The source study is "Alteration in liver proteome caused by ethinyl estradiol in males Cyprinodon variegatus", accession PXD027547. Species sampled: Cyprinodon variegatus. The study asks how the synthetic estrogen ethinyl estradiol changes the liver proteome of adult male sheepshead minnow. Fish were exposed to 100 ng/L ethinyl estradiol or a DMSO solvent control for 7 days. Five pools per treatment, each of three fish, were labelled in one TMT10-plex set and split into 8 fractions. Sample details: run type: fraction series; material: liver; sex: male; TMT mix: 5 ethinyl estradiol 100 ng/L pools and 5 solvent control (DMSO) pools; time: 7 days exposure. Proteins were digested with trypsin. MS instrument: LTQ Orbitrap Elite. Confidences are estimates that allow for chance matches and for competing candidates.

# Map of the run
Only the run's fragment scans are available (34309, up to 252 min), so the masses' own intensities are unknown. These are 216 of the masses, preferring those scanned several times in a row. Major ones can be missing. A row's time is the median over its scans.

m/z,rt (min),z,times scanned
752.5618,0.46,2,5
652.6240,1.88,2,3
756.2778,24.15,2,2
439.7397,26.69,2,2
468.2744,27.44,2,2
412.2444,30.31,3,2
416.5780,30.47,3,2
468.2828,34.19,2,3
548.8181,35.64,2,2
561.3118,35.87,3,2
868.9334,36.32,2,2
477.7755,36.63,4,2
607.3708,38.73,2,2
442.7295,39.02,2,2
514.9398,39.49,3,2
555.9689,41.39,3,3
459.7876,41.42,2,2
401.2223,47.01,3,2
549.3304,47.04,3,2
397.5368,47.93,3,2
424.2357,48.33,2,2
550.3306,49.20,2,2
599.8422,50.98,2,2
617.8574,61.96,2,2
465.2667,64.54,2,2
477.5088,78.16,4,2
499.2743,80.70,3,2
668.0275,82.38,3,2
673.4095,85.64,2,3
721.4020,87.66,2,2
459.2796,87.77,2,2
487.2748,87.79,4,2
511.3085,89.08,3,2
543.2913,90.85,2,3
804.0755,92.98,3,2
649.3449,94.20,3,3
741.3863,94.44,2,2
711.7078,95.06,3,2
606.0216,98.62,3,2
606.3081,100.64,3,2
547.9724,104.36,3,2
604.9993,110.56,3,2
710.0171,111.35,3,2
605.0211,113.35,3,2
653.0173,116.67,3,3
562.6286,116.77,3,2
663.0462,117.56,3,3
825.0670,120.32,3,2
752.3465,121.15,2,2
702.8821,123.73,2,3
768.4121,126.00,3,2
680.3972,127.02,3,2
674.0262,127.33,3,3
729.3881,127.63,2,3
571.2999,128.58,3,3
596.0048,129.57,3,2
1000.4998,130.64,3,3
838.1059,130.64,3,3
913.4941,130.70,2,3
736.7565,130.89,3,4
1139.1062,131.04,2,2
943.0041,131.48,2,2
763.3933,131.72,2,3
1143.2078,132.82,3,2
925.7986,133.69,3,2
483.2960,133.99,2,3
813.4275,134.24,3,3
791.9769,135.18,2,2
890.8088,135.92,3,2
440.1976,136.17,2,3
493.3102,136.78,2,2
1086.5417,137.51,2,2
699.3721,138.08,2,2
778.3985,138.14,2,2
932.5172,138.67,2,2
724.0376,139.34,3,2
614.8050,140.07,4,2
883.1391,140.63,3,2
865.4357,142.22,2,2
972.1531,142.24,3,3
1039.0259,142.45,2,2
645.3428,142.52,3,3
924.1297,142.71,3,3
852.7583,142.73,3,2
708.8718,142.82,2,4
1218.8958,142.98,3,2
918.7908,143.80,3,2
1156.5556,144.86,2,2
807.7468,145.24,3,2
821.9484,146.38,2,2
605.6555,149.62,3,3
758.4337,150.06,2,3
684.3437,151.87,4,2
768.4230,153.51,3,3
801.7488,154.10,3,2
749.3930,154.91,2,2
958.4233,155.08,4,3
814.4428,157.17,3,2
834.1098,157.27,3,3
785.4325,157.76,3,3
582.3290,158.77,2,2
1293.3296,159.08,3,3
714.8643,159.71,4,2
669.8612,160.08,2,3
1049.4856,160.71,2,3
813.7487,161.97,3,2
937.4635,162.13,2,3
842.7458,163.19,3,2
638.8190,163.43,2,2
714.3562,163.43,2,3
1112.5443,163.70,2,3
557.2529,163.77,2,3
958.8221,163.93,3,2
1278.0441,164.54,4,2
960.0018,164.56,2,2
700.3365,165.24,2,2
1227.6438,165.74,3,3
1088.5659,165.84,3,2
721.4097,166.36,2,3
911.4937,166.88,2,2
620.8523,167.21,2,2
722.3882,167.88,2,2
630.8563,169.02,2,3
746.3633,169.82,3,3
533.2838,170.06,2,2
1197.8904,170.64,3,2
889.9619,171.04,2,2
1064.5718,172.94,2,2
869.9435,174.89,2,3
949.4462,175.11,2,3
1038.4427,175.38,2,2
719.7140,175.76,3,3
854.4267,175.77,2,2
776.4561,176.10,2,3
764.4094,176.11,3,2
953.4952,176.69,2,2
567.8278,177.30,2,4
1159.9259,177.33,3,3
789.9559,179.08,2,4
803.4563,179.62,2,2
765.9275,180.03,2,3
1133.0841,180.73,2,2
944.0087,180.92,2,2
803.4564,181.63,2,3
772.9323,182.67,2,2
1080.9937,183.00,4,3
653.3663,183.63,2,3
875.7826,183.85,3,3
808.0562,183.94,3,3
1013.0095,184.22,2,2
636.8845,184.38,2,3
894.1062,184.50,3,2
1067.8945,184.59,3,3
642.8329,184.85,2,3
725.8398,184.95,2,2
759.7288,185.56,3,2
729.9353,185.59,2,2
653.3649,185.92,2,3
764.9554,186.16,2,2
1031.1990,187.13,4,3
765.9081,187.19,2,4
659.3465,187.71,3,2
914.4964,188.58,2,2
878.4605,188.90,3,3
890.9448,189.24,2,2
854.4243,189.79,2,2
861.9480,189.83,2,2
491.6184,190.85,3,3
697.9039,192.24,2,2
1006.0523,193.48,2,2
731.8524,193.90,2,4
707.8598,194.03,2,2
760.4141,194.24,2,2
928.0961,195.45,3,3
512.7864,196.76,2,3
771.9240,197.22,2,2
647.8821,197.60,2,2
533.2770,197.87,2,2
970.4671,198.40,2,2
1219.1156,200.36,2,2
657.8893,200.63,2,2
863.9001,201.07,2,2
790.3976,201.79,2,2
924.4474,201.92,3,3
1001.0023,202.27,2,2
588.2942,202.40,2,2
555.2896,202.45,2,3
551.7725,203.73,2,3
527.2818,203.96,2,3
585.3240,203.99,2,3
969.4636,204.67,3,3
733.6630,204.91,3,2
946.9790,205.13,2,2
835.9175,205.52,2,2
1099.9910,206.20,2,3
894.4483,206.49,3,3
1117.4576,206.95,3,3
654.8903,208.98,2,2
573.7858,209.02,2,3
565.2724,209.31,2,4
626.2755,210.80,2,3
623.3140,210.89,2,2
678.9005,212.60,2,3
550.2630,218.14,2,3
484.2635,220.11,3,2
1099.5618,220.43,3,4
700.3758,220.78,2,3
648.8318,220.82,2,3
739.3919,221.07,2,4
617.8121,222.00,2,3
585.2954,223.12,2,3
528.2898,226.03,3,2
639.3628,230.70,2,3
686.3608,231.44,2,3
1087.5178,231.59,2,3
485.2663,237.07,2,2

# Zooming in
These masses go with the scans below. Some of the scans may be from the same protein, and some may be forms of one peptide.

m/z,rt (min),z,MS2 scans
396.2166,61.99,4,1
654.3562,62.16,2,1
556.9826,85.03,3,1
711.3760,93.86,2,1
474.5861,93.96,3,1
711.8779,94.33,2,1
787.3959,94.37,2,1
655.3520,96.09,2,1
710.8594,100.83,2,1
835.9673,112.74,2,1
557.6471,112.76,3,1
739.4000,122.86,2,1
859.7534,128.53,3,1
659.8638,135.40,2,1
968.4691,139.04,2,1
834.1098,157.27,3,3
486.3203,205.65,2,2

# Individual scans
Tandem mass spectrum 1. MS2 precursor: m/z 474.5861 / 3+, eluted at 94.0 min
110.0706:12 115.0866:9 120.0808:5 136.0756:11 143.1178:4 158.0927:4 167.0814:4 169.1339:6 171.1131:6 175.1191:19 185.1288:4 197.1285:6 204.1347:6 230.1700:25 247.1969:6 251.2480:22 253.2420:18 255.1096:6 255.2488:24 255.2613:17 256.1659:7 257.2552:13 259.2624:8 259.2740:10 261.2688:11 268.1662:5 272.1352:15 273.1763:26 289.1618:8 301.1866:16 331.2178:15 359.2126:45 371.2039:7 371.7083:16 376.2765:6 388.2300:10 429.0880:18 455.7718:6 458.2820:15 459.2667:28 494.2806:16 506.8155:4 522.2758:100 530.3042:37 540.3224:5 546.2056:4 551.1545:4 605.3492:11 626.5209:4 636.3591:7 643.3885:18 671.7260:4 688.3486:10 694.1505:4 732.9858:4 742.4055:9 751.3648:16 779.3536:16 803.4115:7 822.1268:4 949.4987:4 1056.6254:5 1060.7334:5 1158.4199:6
Assignment: (+229.16)-EYPC(+57.02)LAAVNR
P(correct): 0.99
Source protein: Zgc:152830 (A0A3Q2CDE8)
Peaks accounted for:
110.0706 12 none
115.0866 9 none
120.0808 5 none
136.0756 11 immonium Y
143.1178 4 internal AV-28
158.0927 4 y1-17
167.0814 4 none
169.1339 6 none
171.1131 6 internal AV
175.1191 19 y1
185.1288 4 internal LA
197.1285 6 none
204.1347 6 none
230.1700 25 whole tag
247.1969 6 none
251.2480 22 none
253.2420 18 none
255.1096 6 none
255.2488 24 none
255.2613 17 none
256.1659 7 internal LAA
257.2552 13 none
259.2624 8 none
259.2740 10 none
261.2688 11 none
268.1662 5 none
272.1352 15 y2-17
273.1763 26 none
289.1618 8 y2
301.1866 16 none
331.2178 15 a1
359.2126 45 b1
371.2039 7 y3-17
371.7083 16 none
376.2765 6 none
388.2300 10 y3
429.0880 18 none
455.7718 6 none
458.2820 15 none
459.2667 28 y4
494.2806 16 a2
506.8155 4 none
522.2758 100 b2
530.3042 37 y5
540.3224 5 none
546.2056 4 none
551.1545 4 none
605.3492 11 none
626.5209 4 none
636.3591 7 none
643.3885 18 y6
671.7260 4 none
688.3486 10 none
694.1505 4 none
732.9858 4 none
742.4055 9 none
751.3648 16 a4
779.3536 16 b4
803.4115 7 y7
822.1268 4 none
949.4987 4 none
1056.6254 5 none
1060.7334 5 none
1158.4199 6 none

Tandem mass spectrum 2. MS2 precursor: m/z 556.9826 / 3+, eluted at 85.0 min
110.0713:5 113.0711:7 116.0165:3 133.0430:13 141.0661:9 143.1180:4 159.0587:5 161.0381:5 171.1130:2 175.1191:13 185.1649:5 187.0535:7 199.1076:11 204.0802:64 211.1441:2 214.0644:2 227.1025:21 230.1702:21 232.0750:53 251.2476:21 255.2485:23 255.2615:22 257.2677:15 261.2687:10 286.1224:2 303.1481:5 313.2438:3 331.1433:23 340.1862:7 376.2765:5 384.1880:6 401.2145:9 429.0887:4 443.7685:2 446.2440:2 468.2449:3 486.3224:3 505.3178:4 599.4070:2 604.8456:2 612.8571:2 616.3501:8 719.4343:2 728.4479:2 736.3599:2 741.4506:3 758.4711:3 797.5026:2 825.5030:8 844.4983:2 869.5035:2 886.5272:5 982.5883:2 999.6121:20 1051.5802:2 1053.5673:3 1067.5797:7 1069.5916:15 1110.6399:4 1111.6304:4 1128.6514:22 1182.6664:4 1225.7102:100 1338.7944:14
Assignment: no confident match

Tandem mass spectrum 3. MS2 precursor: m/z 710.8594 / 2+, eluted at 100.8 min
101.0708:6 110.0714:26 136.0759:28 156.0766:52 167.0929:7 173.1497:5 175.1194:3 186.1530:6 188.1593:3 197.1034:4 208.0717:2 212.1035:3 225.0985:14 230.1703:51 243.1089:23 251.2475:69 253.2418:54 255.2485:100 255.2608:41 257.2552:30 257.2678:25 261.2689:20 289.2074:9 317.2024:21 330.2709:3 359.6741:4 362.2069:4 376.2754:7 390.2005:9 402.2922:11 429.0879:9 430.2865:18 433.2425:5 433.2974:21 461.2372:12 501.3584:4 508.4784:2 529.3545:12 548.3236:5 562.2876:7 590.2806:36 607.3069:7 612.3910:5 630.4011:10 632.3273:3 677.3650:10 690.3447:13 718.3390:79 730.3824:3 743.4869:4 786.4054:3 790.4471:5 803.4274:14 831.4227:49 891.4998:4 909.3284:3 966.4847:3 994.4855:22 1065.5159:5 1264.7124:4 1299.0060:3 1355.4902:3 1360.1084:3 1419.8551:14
Assignment: (+229.16)-C(+57.02)AEQLYALSH
P(correct): 0.99
Source protein: ADP-ribosylarginine hydrolase (A0A3Q2D4C3)
Peaks accounted for:
101.0708 6 immonium Q
110.0714 26 immonium H
136.0759 28 immonium Y
156.0766 52 y1
167.0929 7 none
173.1497 5 none
175.1194 3 none
186.1530 6 none
188.1593 3 none
197.1034 4 none
208.0717 2 none
212.1035 3 none
225.0985 14 y2-18
230.1703 51 whole tag
243.1089 23 y2
251.2475 69 none
253.2418 54 none
255.2485 100 none
255.2608 41 none
257.2552 30 none
257.2678 25 none
261.2689 20 none
289.2074 9 none
317.2024 21 none
330.2709 3 none
359.6741 4 none
362.2069 4 a1
376.2754 7 none
390.2005 9 b1
402.2922 11 none
429.0879 9 none
430.2865 18 none
433.2425 5 a2
433.2974 21 none
461.2372 12 b2
501.3584 4 none
508.4784 2 none
529.3545 12 none
548.3236 5 none
562.2876 7 a3
590.2806 36 b3
607.3069 7 none
612.3910 5 none
630.4011 10 none
632.3273 3 none
677.3650 10 none
690.3447 13 a4
718.3390 79 b4
730.3824 3 none
743.4869 4 none
786.4054 3 none
790.4471 5 none
803.4274 14 a5
831.4227 49 b5
891.4998 4 none
909.3284 3 none
966.4847 3 a6
994.4855 22 b6
1065.5159 5 b7
1264.7124 4 none
1299.0060 3 none
1355.4902 3 none
1360.1084 3 none
1419.8551 14 none

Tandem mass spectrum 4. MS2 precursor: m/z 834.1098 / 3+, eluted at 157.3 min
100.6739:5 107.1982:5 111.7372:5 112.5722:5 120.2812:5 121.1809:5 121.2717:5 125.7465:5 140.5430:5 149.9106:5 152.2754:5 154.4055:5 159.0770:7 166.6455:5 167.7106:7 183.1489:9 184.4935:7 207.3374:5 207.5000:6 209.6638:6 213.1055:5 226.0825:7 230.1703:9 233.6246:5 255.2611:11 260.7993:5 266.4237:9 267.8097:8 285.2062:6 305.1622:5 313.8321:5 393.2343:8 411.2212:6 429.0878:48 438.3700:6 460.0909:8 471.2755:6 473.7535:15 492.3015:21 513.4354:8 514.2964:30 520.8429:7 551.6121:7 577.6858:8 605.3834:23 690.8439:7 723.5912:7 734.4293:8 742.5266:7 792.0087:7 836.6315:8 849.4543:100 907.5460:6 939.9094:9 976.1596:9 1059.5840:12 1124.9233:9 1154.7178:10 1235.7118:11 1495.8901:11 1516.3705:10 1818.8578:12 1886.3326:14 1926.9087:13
Assignment: (+229.16)-YVLEDPLAEENQGSVIPIER
P(correct): 0.90
Source protein: BAAT/Acyl-CoA thioester hydrolase C-terminal domain-containing protein (A0A3Q2E0I6)
Peaks accounted for:
100.6739 5 none
107.1982 5 none
111.7372 5 none
112.5722 5 none
120.2812 5 none
121.1809 5 none
121.2717 5 none
125.7465 5 none
140.5430 5 none
149.9106 5 none
152.2754 5 none
154.4055 5 none
159.0770 7 none
166.6455 5 none
167.7106 7 none
183.1489 9 none
184.4935 7 none
207.3374 5 none
207.5000 6 none
209.6638 6 none
213.1055 5 none
226.0825 7 none
230.1703 9 whole tag
233.6246 5 none
255.2611 11 none
260.7993 5 none
266.4237 9 none
267.8097 8 none
285.2062 6 none
305.1622 5 none
313.8321 5 none
393.2343 8 b1
411.2212 6 internal PLAE
429.0878 48 none
438.3700 6 none
460.0909 8 none
471.2755 6 none
473.7535 15 none
492.3015 21 b2
513.4354 8 none
514.2964 30 y4
520.8429 7 none
551.6121 7 none
577.6858 8 none
605.3834 23 b3
690.8439 7 none
723.5912 7 none
734.4293 8 b4
742.5266 7 none
792.0087 7 none
836.6315 8 none
849.4543 100 b5
907.5460 6 none
939.9094 9 none
976.1596 9 none
1059.5840 12 b7
1124.9233 9 none
1154.7178 10 none
1235.7118 11 none
1495.8901 11 none
1516.3705 10 none
1818.8578 12 none
1886.3326 14 none
1926.9087 13 none

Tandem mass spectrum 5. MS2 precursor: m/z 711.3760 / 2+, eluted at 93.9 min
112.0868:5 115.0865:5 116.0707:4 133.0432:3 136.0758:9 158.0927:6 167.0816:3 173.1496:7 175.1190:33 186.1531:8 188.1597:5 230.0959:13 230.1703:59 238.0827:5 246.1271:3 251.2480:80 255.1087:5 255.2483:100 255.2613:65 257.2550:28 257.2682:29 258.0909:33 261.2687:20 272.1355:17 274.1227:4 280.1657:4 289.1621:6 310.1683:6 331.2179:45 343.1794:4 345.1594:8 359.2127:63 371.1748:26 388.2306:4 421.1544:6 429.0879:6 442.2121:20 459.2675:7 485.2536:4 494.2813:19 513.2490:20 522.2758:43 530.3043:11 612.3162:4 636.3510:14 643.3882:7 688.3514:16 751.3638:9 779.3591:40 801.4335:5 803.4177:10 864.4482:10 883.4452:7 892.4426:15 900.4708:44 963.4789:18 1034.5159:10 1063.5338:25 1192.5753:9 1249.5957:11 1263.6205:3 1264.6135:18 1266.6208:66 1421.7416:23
The same neutral mass as scan 1, at another charge and at about the same time. Recurring here: that scan's b4, y1, y2, y3, y4, y5, y6 and y7.
Assignment: (+229.16)-EYPC(+57.02)LAAVNR
P(correct): 0.99
Source protein: Zgc:152830 (A0A3Q2CDE8)
Peaks accounted for:
112.0868 5 immonium R-17
115.0865 5 none
116.0707 4 none
133.0432 3 immonium C(cam)
136.0758 9 immonium Y
158.0927 6 y1-17
167.0816 3 none
173.1496 7 none
175.1190 33 y1
186.1531 8 none
188.1597 5 none
230.0959 13 none
230.1703 59 whole tag
238.0827 5 none
246.1271 3 none
251.2480 80 none
255.1087 5 none
255.2483 100 none
255.2613 65 none
257.2550 28 none
257.2682 29 none
258.0909 33 none
261.2687 20 none
272.1355 17 y2-17
274.1227 4 none
280.1657 4 none
289.1621 6 y2
310.1683 6 none
331.2179 45 a1
343.1794 4 none
345.1594 8 internal C(+57.02)LA
359.2127 63 b1
371.1748 26 internal PC(+57.02)L
388.2306 4 y3
421.1544 6 internal YPC(+57.02)
429.0879 6 none
442.2121 20 internal PC(+57.02)LA
459.2675 7 y4
485.2536 4 none
494.2813 19 a2
513.2490 20 internal PC(+57.02)LAA
522.2758 43 b2
530.3043 11 y5
612.3162 4 internal PC(+57.02)LAAV
636.3510 14 none
643.3882 7 y6
688.3514 16 none
751.3638 9 a4
779.3591 40 b4
801.4335 5 none
803.4177 10 y7
864.4482 10 a5
883.4452 7 y8-17
892.4426 15 b5
900.4708 44 y8
963.4789 18 b6
1034.5159 10 b7
1063.5338 25 y9
1192.5753 9 none
1249.5957 11 none
1263.6205 3 none
1264.6135 18 none
1266.6208 66 none
1421.7416 23 precursor

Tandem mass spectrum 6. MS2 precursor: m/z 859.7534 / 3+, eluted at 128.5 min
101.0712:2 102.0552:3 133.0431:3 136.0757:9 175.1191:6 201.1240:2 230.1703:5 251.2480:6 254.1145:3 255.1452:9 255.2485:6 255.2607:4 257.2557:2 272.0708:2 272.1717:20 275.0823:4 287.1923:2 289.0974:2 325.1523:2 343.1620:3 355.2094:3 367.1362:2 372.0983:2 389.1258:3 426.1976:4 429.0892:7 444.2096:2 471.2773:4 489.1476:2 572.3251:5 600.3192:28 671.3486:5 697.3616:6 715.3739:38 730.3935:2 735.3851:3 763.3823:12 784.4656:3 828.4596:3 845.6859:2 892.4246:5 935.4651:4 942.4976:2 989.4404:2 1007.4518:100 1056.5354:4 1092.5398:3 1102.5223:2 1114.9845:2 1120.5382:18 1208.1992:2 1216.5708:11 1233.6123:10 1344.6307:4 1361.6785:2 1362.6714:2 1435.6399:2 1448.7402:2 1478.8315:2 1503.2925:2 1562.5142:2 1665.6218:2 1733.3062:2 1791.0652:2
Assignment: (+229.16)-GPSEYEDILQC(+57.02)NNLPSSATPR
P(correct): 0.99
Source protein: Zgc:152830 (A0A3Q2CDE8)
Peaks accounted for:
101.0712 2 immonium Q
102.0552 3 immonium E
133.0431 3 immonium C(cam)
136.0757 9 immonium Y
175.1191 6 y1
201.1240 2 none
230.1703 5 whole tag
251.2480 6 none
254.1145 3 none
255.1452 9 y2-17
255.2485 6 none
255.2607 4 none
257.2557 2 none
272.0708 2 none
272.1717 20 y2
275.0823 4 internal C(+57.02)N
287.1923 2 b1
289.0974 2 internal QC(+57.02)
325.1523 2 none
343.1620 3 internal PSSA
355.2094 3 y3-18
367.1362 2 none
372.0983 2 none
389.1258 3 internal C(+57.02)NN
426.1976 4 none
429.0892 7 none
444.2096 2 internal PSSAT
471.2773 4 b3
489.1476 2 none
572.3251 5 a4
600.3192 28 b4
671.3486 5 none
697.3616 6 y7-18
715.3739 38 y7
730.3935 2 none
735.3851 3 a5
763.3823 12 b5
784.4656 3 none
828.4596 3 y8
845.6859 2 none
892.4246 5 b6
935.4651 4 none
942.4976 2 y9
989.4404 2 b7-18
1007.4518 100 b7
1056.5354 4 y10
1092.5398 3 a8
1102.5223 2 b8-18
1114.9845 2 none
1120.5382 18 b8
1208.1992 2 none
1216.5708 11 y11
1233.6123 10 b9
1344.6307 4 y12
1361.6785 2 b10
1362.6714 2 b10 M+1
1435.6399 2 none
1448.7402 2 none
1478.8315 2 none
1503.2925 2 none
1562.5142 2 none
1665.6218 2 none
1733.3062 2 none
1791.0652 2 none

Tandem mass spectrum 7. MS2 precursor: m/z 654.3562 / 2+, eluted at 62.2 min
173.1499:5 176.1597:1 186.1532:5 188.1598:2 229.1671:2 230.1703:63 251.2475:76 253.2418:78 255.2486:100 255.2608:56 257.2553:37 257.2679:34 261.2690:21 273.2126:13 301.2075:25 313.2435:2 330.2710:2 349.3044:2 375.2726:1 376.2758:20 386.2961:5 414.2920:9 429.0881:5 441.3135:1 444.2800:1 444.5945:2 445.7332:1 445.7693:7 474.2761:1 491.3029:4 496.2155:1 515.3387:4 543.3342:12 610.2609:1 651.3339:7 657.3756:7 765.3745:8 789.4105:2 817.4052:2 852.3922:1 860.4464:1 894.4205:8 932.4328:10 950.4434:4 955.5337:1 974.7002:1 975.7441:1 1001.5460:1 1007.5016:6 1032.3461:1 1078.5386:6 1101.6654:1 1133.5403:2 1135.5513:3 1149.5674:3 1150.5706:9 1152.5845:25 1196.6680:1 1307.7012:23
Assignment: (+229.16)-ALENC(+57.02)DK(+229.16)
P(correct): 0.98
Source protein: peptidylprolyl isomerase (A0A3Q2FHQ3)
Peaks accounted for:
173.1499 5 none
176.1597 1 none
186.1532 5 none
188.1598 2 none
229.1671 2 none
230.1703 63 whole tag
251.2475 76 none
253.2418 78 none
255.2486 100 none
255.2608 56 none
257.2553 37 none
257.2679 34 none
261.2690 21 none
273.2126 13 a1
301.2075 25 b1
313.2435 2 none
330.2710 2 none
349.3044 2 none
375.2726 1 none
376.2758 20 y1
386.2961 5 a2
414.2920 9 b2
429.0881 5 none
441.3135 1 none
444.2800 1 none
444.5945 2 none
445.7332 1 none
445.7693 7 none
474.2761 1 y2-17
491.3029 4 y2
496.2155 1 none
515.3387 4 a3
543.3342 12 b3
610.2609 1 none
651.3339 7 y3
657.3756 7 b4
765.3745 8 y4
789.4105 2 a5
817.4052 2 b5
852.3922 1 none
860.4464 1 none
894.4205 8 y5
932.4328 10 b6
950.4434 4 none
955.5337 1 none
974.7002 1 none
975.7441 1 none
1001.5460 1 none
1007.5016 6 y6
1032.3461 1 none
1078.5386 6 none
1101.6654 1 none
1133.5403 2 none
1135.5513 3 none
1149.5674 3 none
1150.5706 9 none
1152.5845 25 none
1196.6680 1 none
1307.7012 23 precursor

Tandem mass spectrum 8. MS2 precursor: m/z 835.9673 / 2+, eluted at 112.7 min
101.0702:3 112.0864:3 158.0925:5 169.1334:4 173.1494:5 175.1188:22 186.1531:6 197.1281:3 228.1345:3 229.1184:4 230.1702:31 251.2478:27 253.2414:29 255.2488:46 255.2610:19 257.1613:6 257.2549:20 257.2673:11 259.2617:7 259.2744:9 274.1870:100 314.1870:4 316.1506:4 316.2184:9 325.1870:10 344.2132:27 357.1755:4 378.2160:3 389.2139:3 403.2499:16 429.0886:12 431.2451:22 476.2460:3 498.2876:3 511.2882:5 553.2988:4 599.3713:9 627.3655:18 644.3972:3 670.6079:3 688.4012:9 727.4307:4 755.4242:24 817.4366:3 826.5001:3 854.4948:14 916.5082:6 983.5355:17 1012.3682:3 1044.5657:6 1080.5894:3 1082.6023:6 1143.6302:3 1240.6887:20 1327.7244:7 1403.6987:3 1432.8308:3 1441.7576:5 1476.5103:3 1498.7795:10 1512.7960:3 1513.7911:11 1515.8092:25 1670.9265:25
Assignment: (+229.16)-NSPVQVEVLSDVR
P(correct): 0.99
Source protein: Zgc:152830 (A0A3Q2CDE8)
Peaks accounted for:
101.0702 3 immonium Q
112.0864 3 immonium R-17
158.0925 5 y1-17
169.1334 4 internal PV-28
173.1494 5 none
175.1188 22 y1
186.1531 6 none
197.1281 3 internal PV
228.1345 3 internal VQ
229.1184 4 internal VE
230.1702 31 whole tag
251.2478 27 none
253.2414 29 none
255.2488 46 none
255.2610 19 none
257.1613 6 y2-17
257.2549 20 none
257.2673 11 none
259.2617 7 none
259.2744 9 none
274.1870 100 y2
314.1870 4 none
316.1506 4 internal LSD
316.2184 9 a1
325.1870 10 internal PVQ
344.2132 27 b1
357.1755 4 internal QVE
378.2160 3 none
389.2139 3 y3
403.2499 16 a2
429.0886 12 none
431.2451 22 b2
476.2460 3 y4
498.2876 3 none
511.2882 5 none
553.2988 4 internal PVQVE
599.3713 9 a4
627.3655 18 b4
644.3972 3 none
670.6079 3 none
688.4012 9 y6
727.4307 4 a5
755.4242 24 b5
817.4366 3 y7
826.5001 3 a6
854.4948 14 b6
916.5082 6 y8
983.5355 17 b7
1012.3682 3 none
1044.5657 6 y9
1080.5894 3 none
1082.6023 6 b8
1143.6302 3 y10
1240.6887 20 y11
1327.7244 7 y12
1403.6987 3 none
1432.8308 3 none
1441.7576 5 none
1476.5103 3 none
1498.7795 10 none
1512.7960 3 none
1513.7911 11 none
1515.8092 25 none
1670.9265 25 precursor

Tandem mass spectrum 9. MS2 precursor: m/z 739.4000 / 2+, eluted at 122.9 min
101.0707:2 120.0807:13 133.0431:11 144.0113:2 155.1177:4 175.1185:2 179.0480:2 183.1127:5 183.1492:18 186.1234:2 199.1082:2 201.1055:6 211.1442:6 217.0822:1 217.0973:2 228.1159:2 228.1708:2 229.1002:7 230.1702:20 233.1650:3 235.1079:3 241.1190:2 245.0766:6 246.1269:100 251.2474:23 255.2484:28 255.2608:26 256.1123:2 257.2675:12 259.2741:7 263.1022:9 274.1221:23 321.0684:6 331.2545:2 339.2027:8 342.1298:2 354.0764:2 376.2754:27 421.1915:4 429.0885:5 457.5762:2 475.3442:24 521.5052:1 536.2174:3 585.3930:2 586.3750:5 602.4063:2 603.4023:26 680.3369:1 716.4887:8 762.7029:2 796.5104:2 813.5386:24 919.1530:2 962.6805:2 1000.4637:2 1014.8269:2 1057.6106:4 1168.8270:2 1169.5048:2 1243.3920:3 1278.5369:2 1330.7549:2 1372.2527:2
Assignment: C(+57.02)LFDEPIQVK(+229.16)
P(correct): 0.99
Source protein: BAAT/Acyl-CoA thioester hydrolase C-terminal domain-containing protein (A0A3Q2E0I6)
Peaks accounted for:
101.0707 2 immonium Q
120.0807 13 immonium F
133.0431 11 a1
144.0113 2 none
155.1177 4 none
175.1185 2 none
179.0480 2 none
183.1127 5 none
183.1492 18 internal PI-28
186.1234 2 none
199.1082 2 none
201.1055 6 none
211.1442 6 internal PI
217.0822 1 internal DE-28
217.0973 2 none
228.1159 2 none
228.1708 2 none
229.1002 7 none
230.1702 20 whole tag
233.1650 3 none
235.1079 3 internal FD-28
241.1190 2 none
245.0766 6 internal DE
246.1269 100 a2
251.2474 23 none
255.2484 28 none
255.2608 26 none
256.1123 2 b2-18
257.2675 12 none
259.2741 7 none
263.1022 9 internal FD
274.1221 23 b2
321.0684 6 none
331.2545 2 none
339.2027 8 internal PIQ
342.1298 2 internal DEP
354.0764 2 none
376.2754 27 y1
421.1915 4 b3
429.0885 5 none
457.5762 2 none
475.3442 24 y2
521.5052 1 none
536.2174 3 b4
585.3930 2 y3-18
586.3750 5 y3-17
602.4063 2 none
603.4023 26 y3
680.3369 1 none
716.4887 8 y4
762.7029 2 none
796.5104 2 y5-17
813.5386 24 y5
919.1530 2 none
962.6805 2 none
1000.4637 2 none
1014.8269 2 none
1057.6106 4 y7
1168.8270 2 none
1169.5048 2 none
1243.3920 3 none
1278.5369 2 none
1330.7549 2 none
1372.2527 2 none

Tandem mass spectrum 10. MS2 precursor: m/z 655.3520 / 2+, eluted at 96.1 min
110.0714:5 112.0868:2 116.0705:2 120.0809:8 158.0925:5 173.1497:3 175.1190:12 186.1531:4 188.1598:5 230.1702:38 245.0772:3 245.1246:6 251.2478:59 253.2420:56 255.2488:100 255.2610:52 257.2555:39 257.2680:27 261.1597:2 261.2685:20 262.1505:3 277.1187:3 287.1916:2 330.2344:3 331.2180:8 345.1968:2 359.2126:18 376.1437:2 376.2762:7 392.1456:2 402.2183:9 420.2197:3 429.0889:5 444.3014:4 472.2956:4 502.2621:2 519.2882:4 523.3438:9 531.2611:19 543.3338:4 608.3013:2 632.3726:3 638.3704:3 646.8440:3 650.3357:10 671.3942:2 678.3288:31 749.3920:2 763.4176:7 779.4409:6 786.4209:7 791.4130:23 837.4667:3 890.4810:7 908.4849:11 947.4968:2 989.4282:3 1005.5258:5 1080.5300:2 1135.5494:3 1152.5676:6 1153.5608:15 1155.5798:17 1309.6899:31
Assignment: (+229.16)-GDEFLVGTSR
P(correct): 0.99
Source protein: EMAP like 4 (A0A3Q2CQF3)
Peaks accounted for:
110.0714 5 none
112.0868 2 immonium R-17
116.0705 2 none
120.0809 8 immonium F
158.0925 5 y1-17
173.1497 3 none
175.1190 12 y1
186.1531 4 none
188.1598 5 none
230.1702 38 whole tag
245.0772 3 none
245.1246 6 y2-17
251.2478 59 none
253.2420 56 none
255.2488 100 none
255.2610 52 none
257.2555 39 none
257.2680 27 none
261.1597 2 none
261.2685 20 none
262.1505 3 y2
277.1187 3 none
287.1916 2 b1
330.2344 3 none
331.2180 8 none
345.1968 2 none
359.2126 18 none
376.1437 2 none
376.2762 7 none
392.1456 2 internal DEF
402.2183 9 b2
420.2197 3 y4
429.0889 5 none
444.3014 4 none
472.2956 4 none
502.2621 2 y5-17
519.2882 4 y5
523.3438 9 none
531.2611 19 b3
543.3338 4 none
608.3013 2 none
632.3726 3 y6
638.3704 3 none
646.8440 3 precursor-17(2+)
650.3357 10 a4
671.3942 2 none
678.3288 31 b4
749.3920 2 none
763.4176 7 a5
779.4409 6 y7
786.4209 7 none
791.4130 23 b5
837.4667 3 none
890.4810 7 b6
908.4849 11 y8
947.4968 2 b7
989.4282 3 none
1005.5258 5 none
1080.5300 2 none
1135.5494 3 none
1152.5676 6 none
1153.5608 15 none
1155.5798 17 none
1309.6899 31 precursor

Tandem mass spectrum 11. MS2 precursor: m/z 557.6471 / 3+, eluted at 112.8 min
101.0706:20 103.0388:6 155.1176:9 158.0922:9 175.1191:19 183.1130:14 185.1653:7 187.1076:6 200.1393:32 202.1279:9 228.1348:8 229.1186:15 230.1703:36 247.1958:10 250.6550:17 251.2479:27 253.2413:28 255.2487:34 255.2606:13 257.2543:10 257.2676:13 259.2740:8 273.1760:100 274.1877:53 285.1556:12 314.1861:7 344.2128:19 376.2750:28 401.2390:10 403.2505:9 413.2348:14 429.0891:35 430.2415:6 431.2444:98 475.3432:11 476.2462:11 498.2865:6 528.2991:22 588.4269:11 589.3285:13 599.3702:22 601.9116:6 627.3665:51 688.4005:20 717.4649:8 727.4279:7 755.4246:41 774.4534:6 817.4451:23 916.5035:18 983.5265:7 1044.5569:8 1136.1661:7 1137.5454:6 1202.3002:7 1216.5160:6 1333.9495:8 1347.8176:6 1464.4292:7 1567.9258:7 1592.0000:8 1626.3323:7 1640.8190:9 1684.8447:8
Same neutral mass as scan 8, at another charge and at about the same time. Recurring here: scan 8's b7, y1, y2, y4, y6, y7, y8 and y9.
Assignment: (+229.16)-NSPVQVEVLSDVR
P(correct): 0.99
Source protein: Zgc:152830 (A0A3Q2CDE8)
Peaks accounted for:
101.0706 20 immonium Q
103.0388 6 none
155.1176 9 none
158.0922 9 y1-17
175.1191 19 y1
183.1130 14 none
185.1653 7 none
187.1076 6 none
200.1393 32 none
202.1279 9 none
228.1348 8 none
229.1186 15 none
230.1703 36 whole tag
247.1958 10 none
250.6550 17 none
251.2479 27 none
253.2413 28 none
255.2487 34 none
255.2606 13 none
257.2543 10 none
257.2676 13 none
259.2740 8 none
273.1760 100 none
274.1877 53 y2
285.1556 12 none
314.1861 7 none
344.2128 19 b1
376.2750 28 none
401.2390 10 none
403.2505 9 a2
413.2348 14 b2-18
429.0891 35 none
430.2415 6 none
431.2444 98 b2
475.3432 11 none
476.2462 11 y4
498.2865 6 none
528.2991 22 b3
588.4269 11 none
589.3285 13 y5
599.3702 22 a4
601.9116 6 none
627.3665 51 b4
688.4005 20 y6
717.4649 8 none
727.4279 7 a5
755.4246 41 b5
774.4534 6 none
817.4451 23 y7
916.5035 18 y8
983.5265 7 b7
1044.5569 8 y9
1136.1661 7 none
1137.5454 6 none
1202.3002 7 none
1216.5160 6 none
1333.9495 8 none
1347.8176 6 none
1464.4292 7 none
1567.9258 7 none
1592.0000 8 none
1626.3323 7 none
1640.8190 9 none
1684.8447 8 none

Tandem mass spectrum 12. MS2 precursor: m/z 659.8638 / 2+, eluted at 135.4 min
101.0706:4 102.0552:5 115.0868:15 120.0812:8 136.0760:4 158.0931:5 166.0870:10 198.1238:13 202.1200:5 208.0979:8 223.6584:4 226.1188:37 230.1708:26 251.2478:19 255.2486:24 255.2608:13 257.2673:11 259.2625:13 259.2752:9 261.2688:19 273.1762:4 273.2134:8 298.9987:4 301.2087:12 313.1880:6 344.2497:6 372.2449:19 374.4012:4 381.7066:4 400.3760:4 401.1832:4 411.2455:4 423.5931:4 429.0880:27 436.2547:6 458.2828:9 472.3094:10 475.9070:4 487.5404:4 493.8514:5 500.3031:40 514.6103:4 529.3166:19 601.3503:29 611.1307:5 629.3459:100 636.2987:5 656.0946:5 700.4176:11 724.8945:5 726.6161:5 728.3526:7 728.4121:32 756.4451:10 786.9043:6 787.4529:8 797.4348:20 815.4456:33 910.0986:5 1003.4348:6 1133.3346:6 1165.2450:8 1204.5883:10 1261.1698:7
Assignment: (+229.16)-AAQEVSPQLF
P(correct): 0.99
Source protein: Zgc:152830 (A0A3Q2CDE8)
Peaks accounted for:
101.0706 4 immonium Q
102.0552 5 immonium E
115.0868 15 none
120.0812 8 immonium F
136.0760 4 none
158.0931 5 none
166.0870 10 y1
198.1238 13 none
202.1200 5 none
208.0979 8 none
223.6584 4 none
226.1188 37 none
230.1708 26 whole tag
251.2478 19 none
255.2486 24 none
255.2608 13 none
257.2673 11 none
259.2625 13 none
259.2752 9 none
261.2688 19 none
273.1762 4 none
273.2134 8 a1
298.9987 4 none
301.2087 12 b1
313.1880 6 none
344.2497 6 a2
372.2449 19 b2
374.4012 4 none
381.7066 4 none
400.3760 4 none
401.1832 4 none
411.2455 4 none
423.5931 4 none
429.0880 27 none
436.2547 6 none
458.2828 9 none
472.3094 10 a3
475.9070 4 none
487.5404 4 none
493.8514 5 none
500.3031 40 b3
514.6103 4 none
529.3166 19 none
601.3503 29 a4
611.1307 5 none
629.3459 100 b4
636.2987 5 none
656.0946 5 none
700.4176 11 a5
724.8945 5 none
726.6161 5 none
728.3526 7 none
728.4121 32 b5
756.4451 10 none
786.9043 6 none
787.4529 8 a6
797.4348 20 b6-18
815.4456 33 b6
910.0986 5 none
1003.4348 6 none
1133.3346 6 none
1165.2450 8 none
1204.5883 10 none
1261.1698 7 none

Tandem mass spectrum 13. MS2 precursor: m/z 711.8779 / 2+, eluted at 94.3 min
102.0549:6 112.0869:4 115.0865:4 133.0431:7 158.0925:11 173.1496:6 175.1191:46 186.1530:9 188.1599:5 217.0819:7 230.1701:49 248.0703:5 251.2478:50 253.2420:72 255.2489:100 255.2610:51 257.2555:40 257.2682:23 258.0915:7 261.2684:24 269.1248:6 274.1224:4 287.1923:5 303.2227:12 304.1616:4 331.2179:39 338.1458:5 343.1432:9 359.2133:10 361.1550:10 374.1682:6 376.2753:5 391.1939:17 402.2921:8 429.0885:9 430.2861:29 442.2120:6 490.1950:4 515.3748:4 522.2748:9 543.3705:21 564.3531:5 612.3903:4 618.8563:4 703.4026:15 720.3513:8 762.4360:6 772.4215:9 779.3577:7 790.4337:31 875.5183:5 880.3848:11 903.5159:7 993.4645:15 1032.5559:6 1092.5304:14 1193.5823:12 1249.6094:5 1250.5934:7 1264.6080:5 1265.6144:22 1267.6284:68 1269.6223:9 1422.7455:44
Assignment: (+229.16)-EYPC(+57.02)LAAVNR as its M+1 isotope
P(correct): 0.40
Lower-ranked matches: (+229.16)-TVIC(+57.02)GATSTQR (0.10)
The fragments do not clearly separate these candidates.
Source protein: Zgc:152830 (A0A3Q2CDE8), if the peptide is right
Peaks accounted for (top candidate):
102.0549 6 immonium E
112.0869 4 immonium R-17
115.0865 4 none
133.0431 7 immonium C(cam)
158.0925 11 y1-17
173.1496 6 none
175.1191 46 y1
186.1530 9 none
188.1599 5 none
217.0819 7 none
230.1701 49 whole tag
248.0703 5 none
251.2478 50 none
253.2420 72 none
255.2489 100 none
255.2610 51 none
257.2555 40 none
257.2682 23 none
258.0915 7 none
261.2684 24 none
269.1248 6 none
274.1224 4 none
287.1923 5 none
303.2227 12 none
304.1616 4 none
331.2179 39 a1
338.1458 5 none
343.1432 9 none
359.2133 10 b1
361.1550 10 none
374.1682 6 none
376.2753 5 none
391.1939 17 none
402.2921 8 none
429.0885 9 none
430.2861 29 none
442.2120 6 none
490.1950 4 none
515.3748 4 none
522.2748 9 b2
543.3705 21 none
564.3531 5 none
612.3903 4 none
618.8563 4 none
703.4026 15 none
720.3513 8 none
762.4360 6 none
772.4215 9 none
779.3577 7 b4
790.4337 31 none
875.5183 5 none
880.3848 11 none
903.5159 7 none
993.4645 15 none
1032.5559 6 none
1092.5304 14 none
1193.5823 12 none
1249.6094 5 none
1250.5934 7 none
1264.6080 5 none
1265.6144 22 none
1267.6284 68 none
1269.6223 9 none
1422.7455 44 none

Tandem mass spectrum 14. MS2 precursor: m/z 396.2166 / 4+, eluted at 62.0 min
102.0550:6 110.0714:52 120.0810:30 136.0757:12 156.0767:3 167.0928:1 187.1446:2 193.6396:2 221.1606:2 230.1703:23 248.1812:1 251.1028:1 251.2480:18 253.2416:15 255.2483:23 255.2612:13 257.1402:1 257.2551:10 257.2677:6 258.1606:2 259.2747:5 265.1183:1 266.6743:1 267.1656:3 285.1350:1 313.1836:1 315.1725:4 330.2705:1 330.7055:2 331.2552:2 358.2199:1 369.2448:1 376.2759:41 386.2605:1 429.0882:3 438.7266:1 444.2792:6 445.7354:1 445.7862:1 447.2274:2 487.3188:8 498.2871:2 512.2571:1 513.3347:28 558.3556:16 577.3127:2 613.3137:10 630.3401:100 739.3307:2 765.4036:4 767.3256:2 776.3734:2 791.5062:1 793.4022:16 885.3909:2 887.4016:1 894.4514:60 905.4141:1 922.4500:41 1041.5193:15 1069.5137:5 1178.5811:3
Assignment: (+229.16)-REDYEFHK(+229.16)
P(correct): 0.99
Source protein: Zgc:152830 (A0A3Q2CDE8)
Peaks accounted for:
102.0550 6 immonium E
110.0714 52 immonium H
120.0810 30 immonium F
136.0757 12 immonium Y
156.0767 3 none
167.0928 1 none
187.1446 2 none
193.6396 2 b1(2+)
221.1606 2 none
230.1703 23 whole tag
248.1812 1 none
251.1028 1 none
251.2480 18 none
253.2416 15 none
255.2483 23 none
255.2612 13 none
257.1402 1 internal FH-28
257.2551 10 none
257.2677 6 none
258.1606 2 b2(2+)
259.2747 5 none
265.1183 1 none
266.6743 1 none
267.1656 3 none
285.1350 1 internal FH
313.1836 1 none
315.1725 4 none
330.2705 1 none
330.7055 2 y3(2+)
331.2552 2 none
358.2199 1 none
369.2448 1 none
376.2759 41 y1
386.2605 1 none
429.0882 3 none
438.7266 1 none
444.2792 6 none
445.7354 1 none
445.7862 1 none
447.2274 2 none
487.3188 8 a2
498.2871 2 b2-17
512.2571 1 none
513.3347 28 y2
558.3556 16 none
577.3127 2 none
613.3137 10 b3-17
630.3401 100 b3
739.3307 2 none
765.4036 4 none
767.3256 2 none
776.3734 2 b4-17
791.5062 1 none
793.4022 16 b4
885.3909 2 none
887.4016 1 none
894.4514 60 a5
905.4141 1 b5-17
922.4500 41 b5
1041.5193 15 a6
1069.5137 5 b6
1178.5811 3 none

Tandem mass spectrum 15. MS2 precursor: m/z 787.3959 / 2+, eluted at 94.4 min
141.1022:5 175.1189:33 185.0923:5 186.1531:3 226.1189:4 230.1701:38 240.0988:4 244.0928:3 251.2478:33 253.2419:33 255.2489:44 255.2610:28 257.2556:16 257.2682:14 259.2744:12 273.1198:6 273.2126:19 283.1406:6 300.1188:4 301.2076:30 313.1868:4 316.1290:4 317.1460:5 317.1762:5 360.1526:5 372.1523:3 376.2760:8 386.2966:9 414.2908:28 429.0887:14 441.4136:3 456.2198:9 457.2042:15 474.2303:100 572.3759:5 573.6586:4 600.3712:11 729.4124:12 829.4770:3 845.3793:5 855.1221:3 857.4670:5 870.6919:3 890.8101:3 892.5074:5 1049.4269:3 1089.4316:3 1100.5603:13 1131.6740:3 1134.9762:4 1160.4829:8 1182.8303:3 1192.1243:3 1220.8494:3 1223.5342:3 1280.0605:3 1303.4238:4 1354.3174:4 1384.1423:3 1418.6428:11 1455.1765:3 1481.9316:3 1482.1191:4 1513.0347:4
Assignment: (+229.16)-ALWEQQDPSDR
P(correct): 0.99
Source protein: Ribosome biogenesis protein BOP1 (BOP1, A0A3Q2DK23)
Peaks accounted for:
141.1022 5 none
175.1189 33 y1
185.0923 5 internal PS
186.1531 3 none
226.1189 4 none
230.1701 38 whole tag
240.0988 4 none
244.0928 3 internal QD
251.2478 33 none
253.2419 33 none
255.2489 44 none
255.2610 28 none
257.2556 16 none
257.2682 14 none
259.2744 12 none
273.1198 6 y2-17
273.2126 19 a1
283.1406 6 none
300.1188 4 internal DPS
301.2076 30 b1
313.1868 4 none
316.1290 4 internal WE
317.1460 5 none
317.1762 5 none
360.1526 5 y3-17
372.1523 3 internal QQD
376.2760 8 none
386.2966 9 a2
414.2908 28 b2
429.0887 14 none
441.4136 3 none
456.2198 9 y4-18
457.2042 15 y4-17
474.2303 100 y4
572.3759 5 a3
573.6586 4 none
600.3712 11 b3
729.4124 12 b4
829.4770 3 a5
845.3793 5 y7
855.1221 3 none
857.4670 5 b5
870.6919 3 none
890.8101 3 none
892.5074 5 none
1049.4269 3 none
1089.4316 3 none
1100.5603 13 b7
1131.6740 3 none
1134.9762 4 none
1160.4829 8 none
1182.8303 3 none
1192.1243 3 none
1220.8494 3 none
1223.5342 3 none
1280.0605 3 none
1303.4238 4 none
1354.3174 4 none
1384.1423 3 none
1418.6428 11 none
1455.1765 3 none
1481.9316 3 none
1482.1191 4 none
1513.0347 4 none

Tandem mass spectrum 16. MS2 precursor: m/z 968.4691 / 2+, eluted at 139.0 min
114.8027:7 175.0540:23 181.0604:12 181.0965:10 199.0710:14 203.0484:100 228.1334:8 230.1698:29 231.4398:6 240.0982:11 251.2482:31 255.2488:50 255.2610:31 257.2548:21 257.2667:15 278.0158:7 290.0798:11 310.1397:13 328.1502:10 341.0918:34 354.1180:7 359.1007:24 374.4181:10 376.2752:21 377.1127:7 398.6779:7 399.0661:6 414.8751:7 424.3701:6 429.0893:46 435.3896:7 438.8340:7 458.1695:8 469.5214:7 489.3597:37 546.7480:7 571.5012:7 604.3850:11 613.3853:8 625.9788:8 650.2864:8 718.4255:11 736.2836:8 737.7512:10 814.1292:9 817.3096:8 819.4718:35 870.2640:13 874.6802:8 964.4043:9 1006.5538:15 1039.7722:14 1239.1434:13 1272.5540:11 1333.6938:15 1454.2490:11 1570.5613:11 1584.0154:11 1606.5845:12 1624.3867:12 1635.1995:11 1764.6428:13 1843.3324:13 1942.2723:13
Assignment: (+42.01)-C(+57.02)SSVQPTEWTNDLK(+229.16)
P(correct): 0.99
Source protein: Zgc:152830 (A0A3Q2CDE8)
Peaks accounted for:
114.8027 7 none
175.0540 23 a1
181.0604 12 none
181.0965 10 none
199.0710 14 none
203.0484 100 b1
228.1334 8 none
230.1698 29 whole tag
231.4398 6 none
240.0982 11 none
251.2482 31 none
255.2488 50 none
255.2610 31 none
257.2548 21 none
257.2667 15 none
278.0158 7 none
290.0798 11 b2
310.1397 13 internal PTE-18
328.1502 10 internal PTE
341.0918 34 none
354.1180 7 none
359.1007 24 b3-18
374.4181 10 none
376.2752 21 y1
377.1127 7 b3
398.6779 7 none
399.0661 6 none
414.8751 7 none
424.3701 6 none
429.0893 46 none
435.3896 7 none
438.8340 7 none
458.1695 8 b4-18
469.5214 7 none
489.3597 37 y2
546.7480 7 none
571.5012 7 none
604.3850 11 y3
613.3853 8 none
625.9788 8 none
650.2864 8 none
718.4255 11 y4
736.2836 8 none
737.7512 10 none
814.1292 9 none
817.3096 8 none
819.4718 35 y5
870.2640 13 none
874.6802 8 none
964.4043 9 none
1006.5538 15 none
1039.7722 14 none
1239.1434 13 none
1272.5540 11 none
1333.6938 15 none
1454.2490 11 none
1570.5613 11 none
1584.0154 11 none
1606.5845 12 none
1624.3867 12 none
1635.1995 11 none
1764.6428 13 none
1843.3324 13 none
1942.2723 13 none

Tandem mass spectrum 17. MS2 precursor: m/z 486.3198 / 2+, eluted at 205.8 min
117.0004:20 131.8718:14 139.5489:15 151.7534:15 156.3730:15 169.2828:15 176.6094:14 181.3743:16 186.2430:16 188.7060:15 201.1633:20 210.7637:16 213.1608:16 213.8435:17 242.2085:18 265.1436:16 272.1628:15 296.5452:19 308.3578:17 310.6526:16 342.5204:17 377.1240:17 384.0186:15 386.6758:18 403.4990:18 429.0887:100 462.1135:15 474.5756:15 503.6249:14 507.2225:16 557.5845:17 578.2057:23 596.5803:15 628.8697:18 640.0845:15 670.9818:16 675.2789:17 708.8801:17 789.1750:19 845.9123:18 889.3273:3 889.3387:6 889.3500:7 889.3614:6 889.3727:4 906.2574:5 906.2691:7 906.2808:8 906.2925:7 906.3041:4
Assignment: unknown

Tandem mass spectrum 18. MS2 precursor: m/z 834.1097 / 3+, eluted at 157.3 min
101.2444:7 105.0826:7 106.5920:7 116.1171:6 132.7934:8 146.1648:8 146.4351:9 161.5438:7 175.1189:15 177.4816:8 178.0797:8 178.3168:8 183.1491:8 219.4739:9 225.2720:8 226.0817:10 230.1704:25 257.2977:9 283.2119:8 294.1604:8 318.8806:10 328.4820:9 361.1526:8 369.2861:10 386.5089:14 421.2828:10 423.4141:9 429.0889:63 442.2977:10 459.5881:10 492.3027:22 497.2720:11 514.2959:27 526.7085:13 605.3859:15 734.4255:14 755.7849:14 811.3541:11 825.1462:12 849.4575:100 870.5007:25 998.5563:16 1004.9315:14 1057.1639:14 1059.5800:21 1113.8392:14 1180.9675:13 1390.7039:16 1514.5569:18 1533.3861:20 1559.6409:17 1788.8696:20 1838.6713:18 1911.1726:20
Same precursor as scan 4 and at about the same time. Shared peaks include that scan's b2, b3, b4, b5, b7 and y4.
Assignment: (+229.16)-YVLEDPLAEENQGSVIPIER
P(correct): 0.90
Source protein: BAAT/Acyl-CoA thioester hydrolase C-terminal domain-containing protein (A0A3Q2E0I6)
Peaks accounted for:
101.2444 7 none
105.0826 7 none
106.5920 7 none
116.1171 6 none
132.7934 8 none
146.1648 8 none
146.4351 9 none
161.5438 7 none
175.1189 15 y1
177.4816 8 none
178.0797 8 none
178.3168 8 none
183.1491 8 none
219.4739 9 none
225.2720 8 none
226.0817 10 none
230.1704 25 whole tag
257.2977 9 none
283.2119 8 none
294.1604 8 none
318.8806 10 none
328.4820 9 none
361.1526 8 none
369.2861 10 none
386.5089 14 none
421.2828 10 none
423.4141 9 none
429.0889 63 none
442.2977 10 none
459.5881 10 none
492.3027 22 b2
497.2720 11 y4-17
514.2959 27 y4
526.7085 13 none
605.3859 15 b3
734.4255 14 b4
755.7849 14 none
811.3541 11 none
825.1462 12 none
849.4575 100 b5
870.5007 25 y8
998.5563 16 y9
1004.9315 14 none
1057.1639 14 none
1059.5800 21 b7
1113.8392 14 none
1180.9675 13 none
1390.7039 16 none
1514.5569 18 none
1533.3861 20 none
1559.6409 17 none
1788.8696 20 none
1838.6713 18 none
1911.1726 20 none

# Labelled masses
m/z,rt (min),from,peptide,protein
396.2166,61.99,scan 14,(+229.16)-REDYEFHK(+229.16),Zgc:152830 (A0A3Q2CDE8)
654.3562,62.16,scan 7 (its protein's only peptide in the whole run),(+229.16)-ALENC(+57.02)DK(+229.16),peptidylprolyl isomerase (A0A3Q2FHQ3) (rests on one peptide)
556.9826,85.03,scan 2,unknown,-
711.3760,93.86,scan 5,(+229.16)-EYPC(+57.02)LAAVNR,Zgc:152830 (A0A3Q2CDE8)
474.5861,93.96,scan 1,(+229.16)-EYPC(+57.02)LAAVNR,Zgc:152830 (A0A3Q2CDE8)
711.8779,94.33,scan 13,(+229.16)-EYPC(+57.02)LAAVNR as its M+1 isotope (only a guess),"Zgc:152830 (A0A3Q2CDE8), if the peptide is right"
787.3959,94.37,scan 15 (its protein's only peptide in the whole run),(+229.16)-ALWEQQDPSDR,BOP1 (rests on one peptide)
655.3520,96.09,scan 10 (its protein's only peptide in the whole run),(+229.16)-GDEFLVGTSR,EMAP like 4 (A0A3Q2CQF3) (rests on one peptide)
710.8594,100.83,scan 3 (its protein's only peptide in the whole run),(+229.16)-C(+57.02)AEQLYALSH,ADP-ribosylarginine hydrolase (A0A3Q2D4C3) (rests on one peptide)
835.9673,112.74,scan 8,(+229.16)-NSPVQVEVLSDVR,Zgc:152830 (A0A3Q2CDE8)
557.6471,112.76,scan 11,(+229.16)-NSPVQVEVLSDVR,Zgc:152830 (A0A3Q2CDE8)
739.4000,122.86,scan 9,C(+57.02)LFDEPIQVK(+229.16),BAAT/Acyl-CoA thioester hydrolase C-terminal domain-containing protein (A0A3Q2E0I6)
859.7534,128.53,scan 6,(+229.16)-GPSEYEDILQC(+57.02)NNLPSSATPR,Zgc:152830 (A0A3Q2CDE8)
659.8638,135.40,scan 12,(+229.16)-AAQEVSPQLF,Zgc:152830 (A0A3Q2CDE8)
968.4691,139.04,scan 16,(+42.01)-C(+57.02)SSVQPTEWTNDLK(+229.16),Zgc:152830 (A0A3Q2CDE8)
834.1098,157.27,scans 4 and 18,(+229.16)-YVLEDPLAEENQGSVIPIER,BAAT/Acyl-CoA thioester hydrolase C-terminal domain-containing protein (A0A3Q2E0I6)
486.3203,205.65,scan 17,unknown,-

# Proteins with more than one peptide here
- Scans 1, 5, 6, 8, 11, 12, 14 and 16: 6 peptides of Zgc:152830 (A0A3Q2CDE8). These scans cover residues 2-15, 206-218, 223-232, 365-374 and 427-455 of its 517 residues. Scan 13 may belong here too.
- Scans 4, 9 and 18: 2 peptides of BAAT/Acyl-CoA thioester hydrolase C-terminal domain-containing protein (A0A3Q2E0I6). These scans cover residues 13-22 and 180-199 of its 256 residues.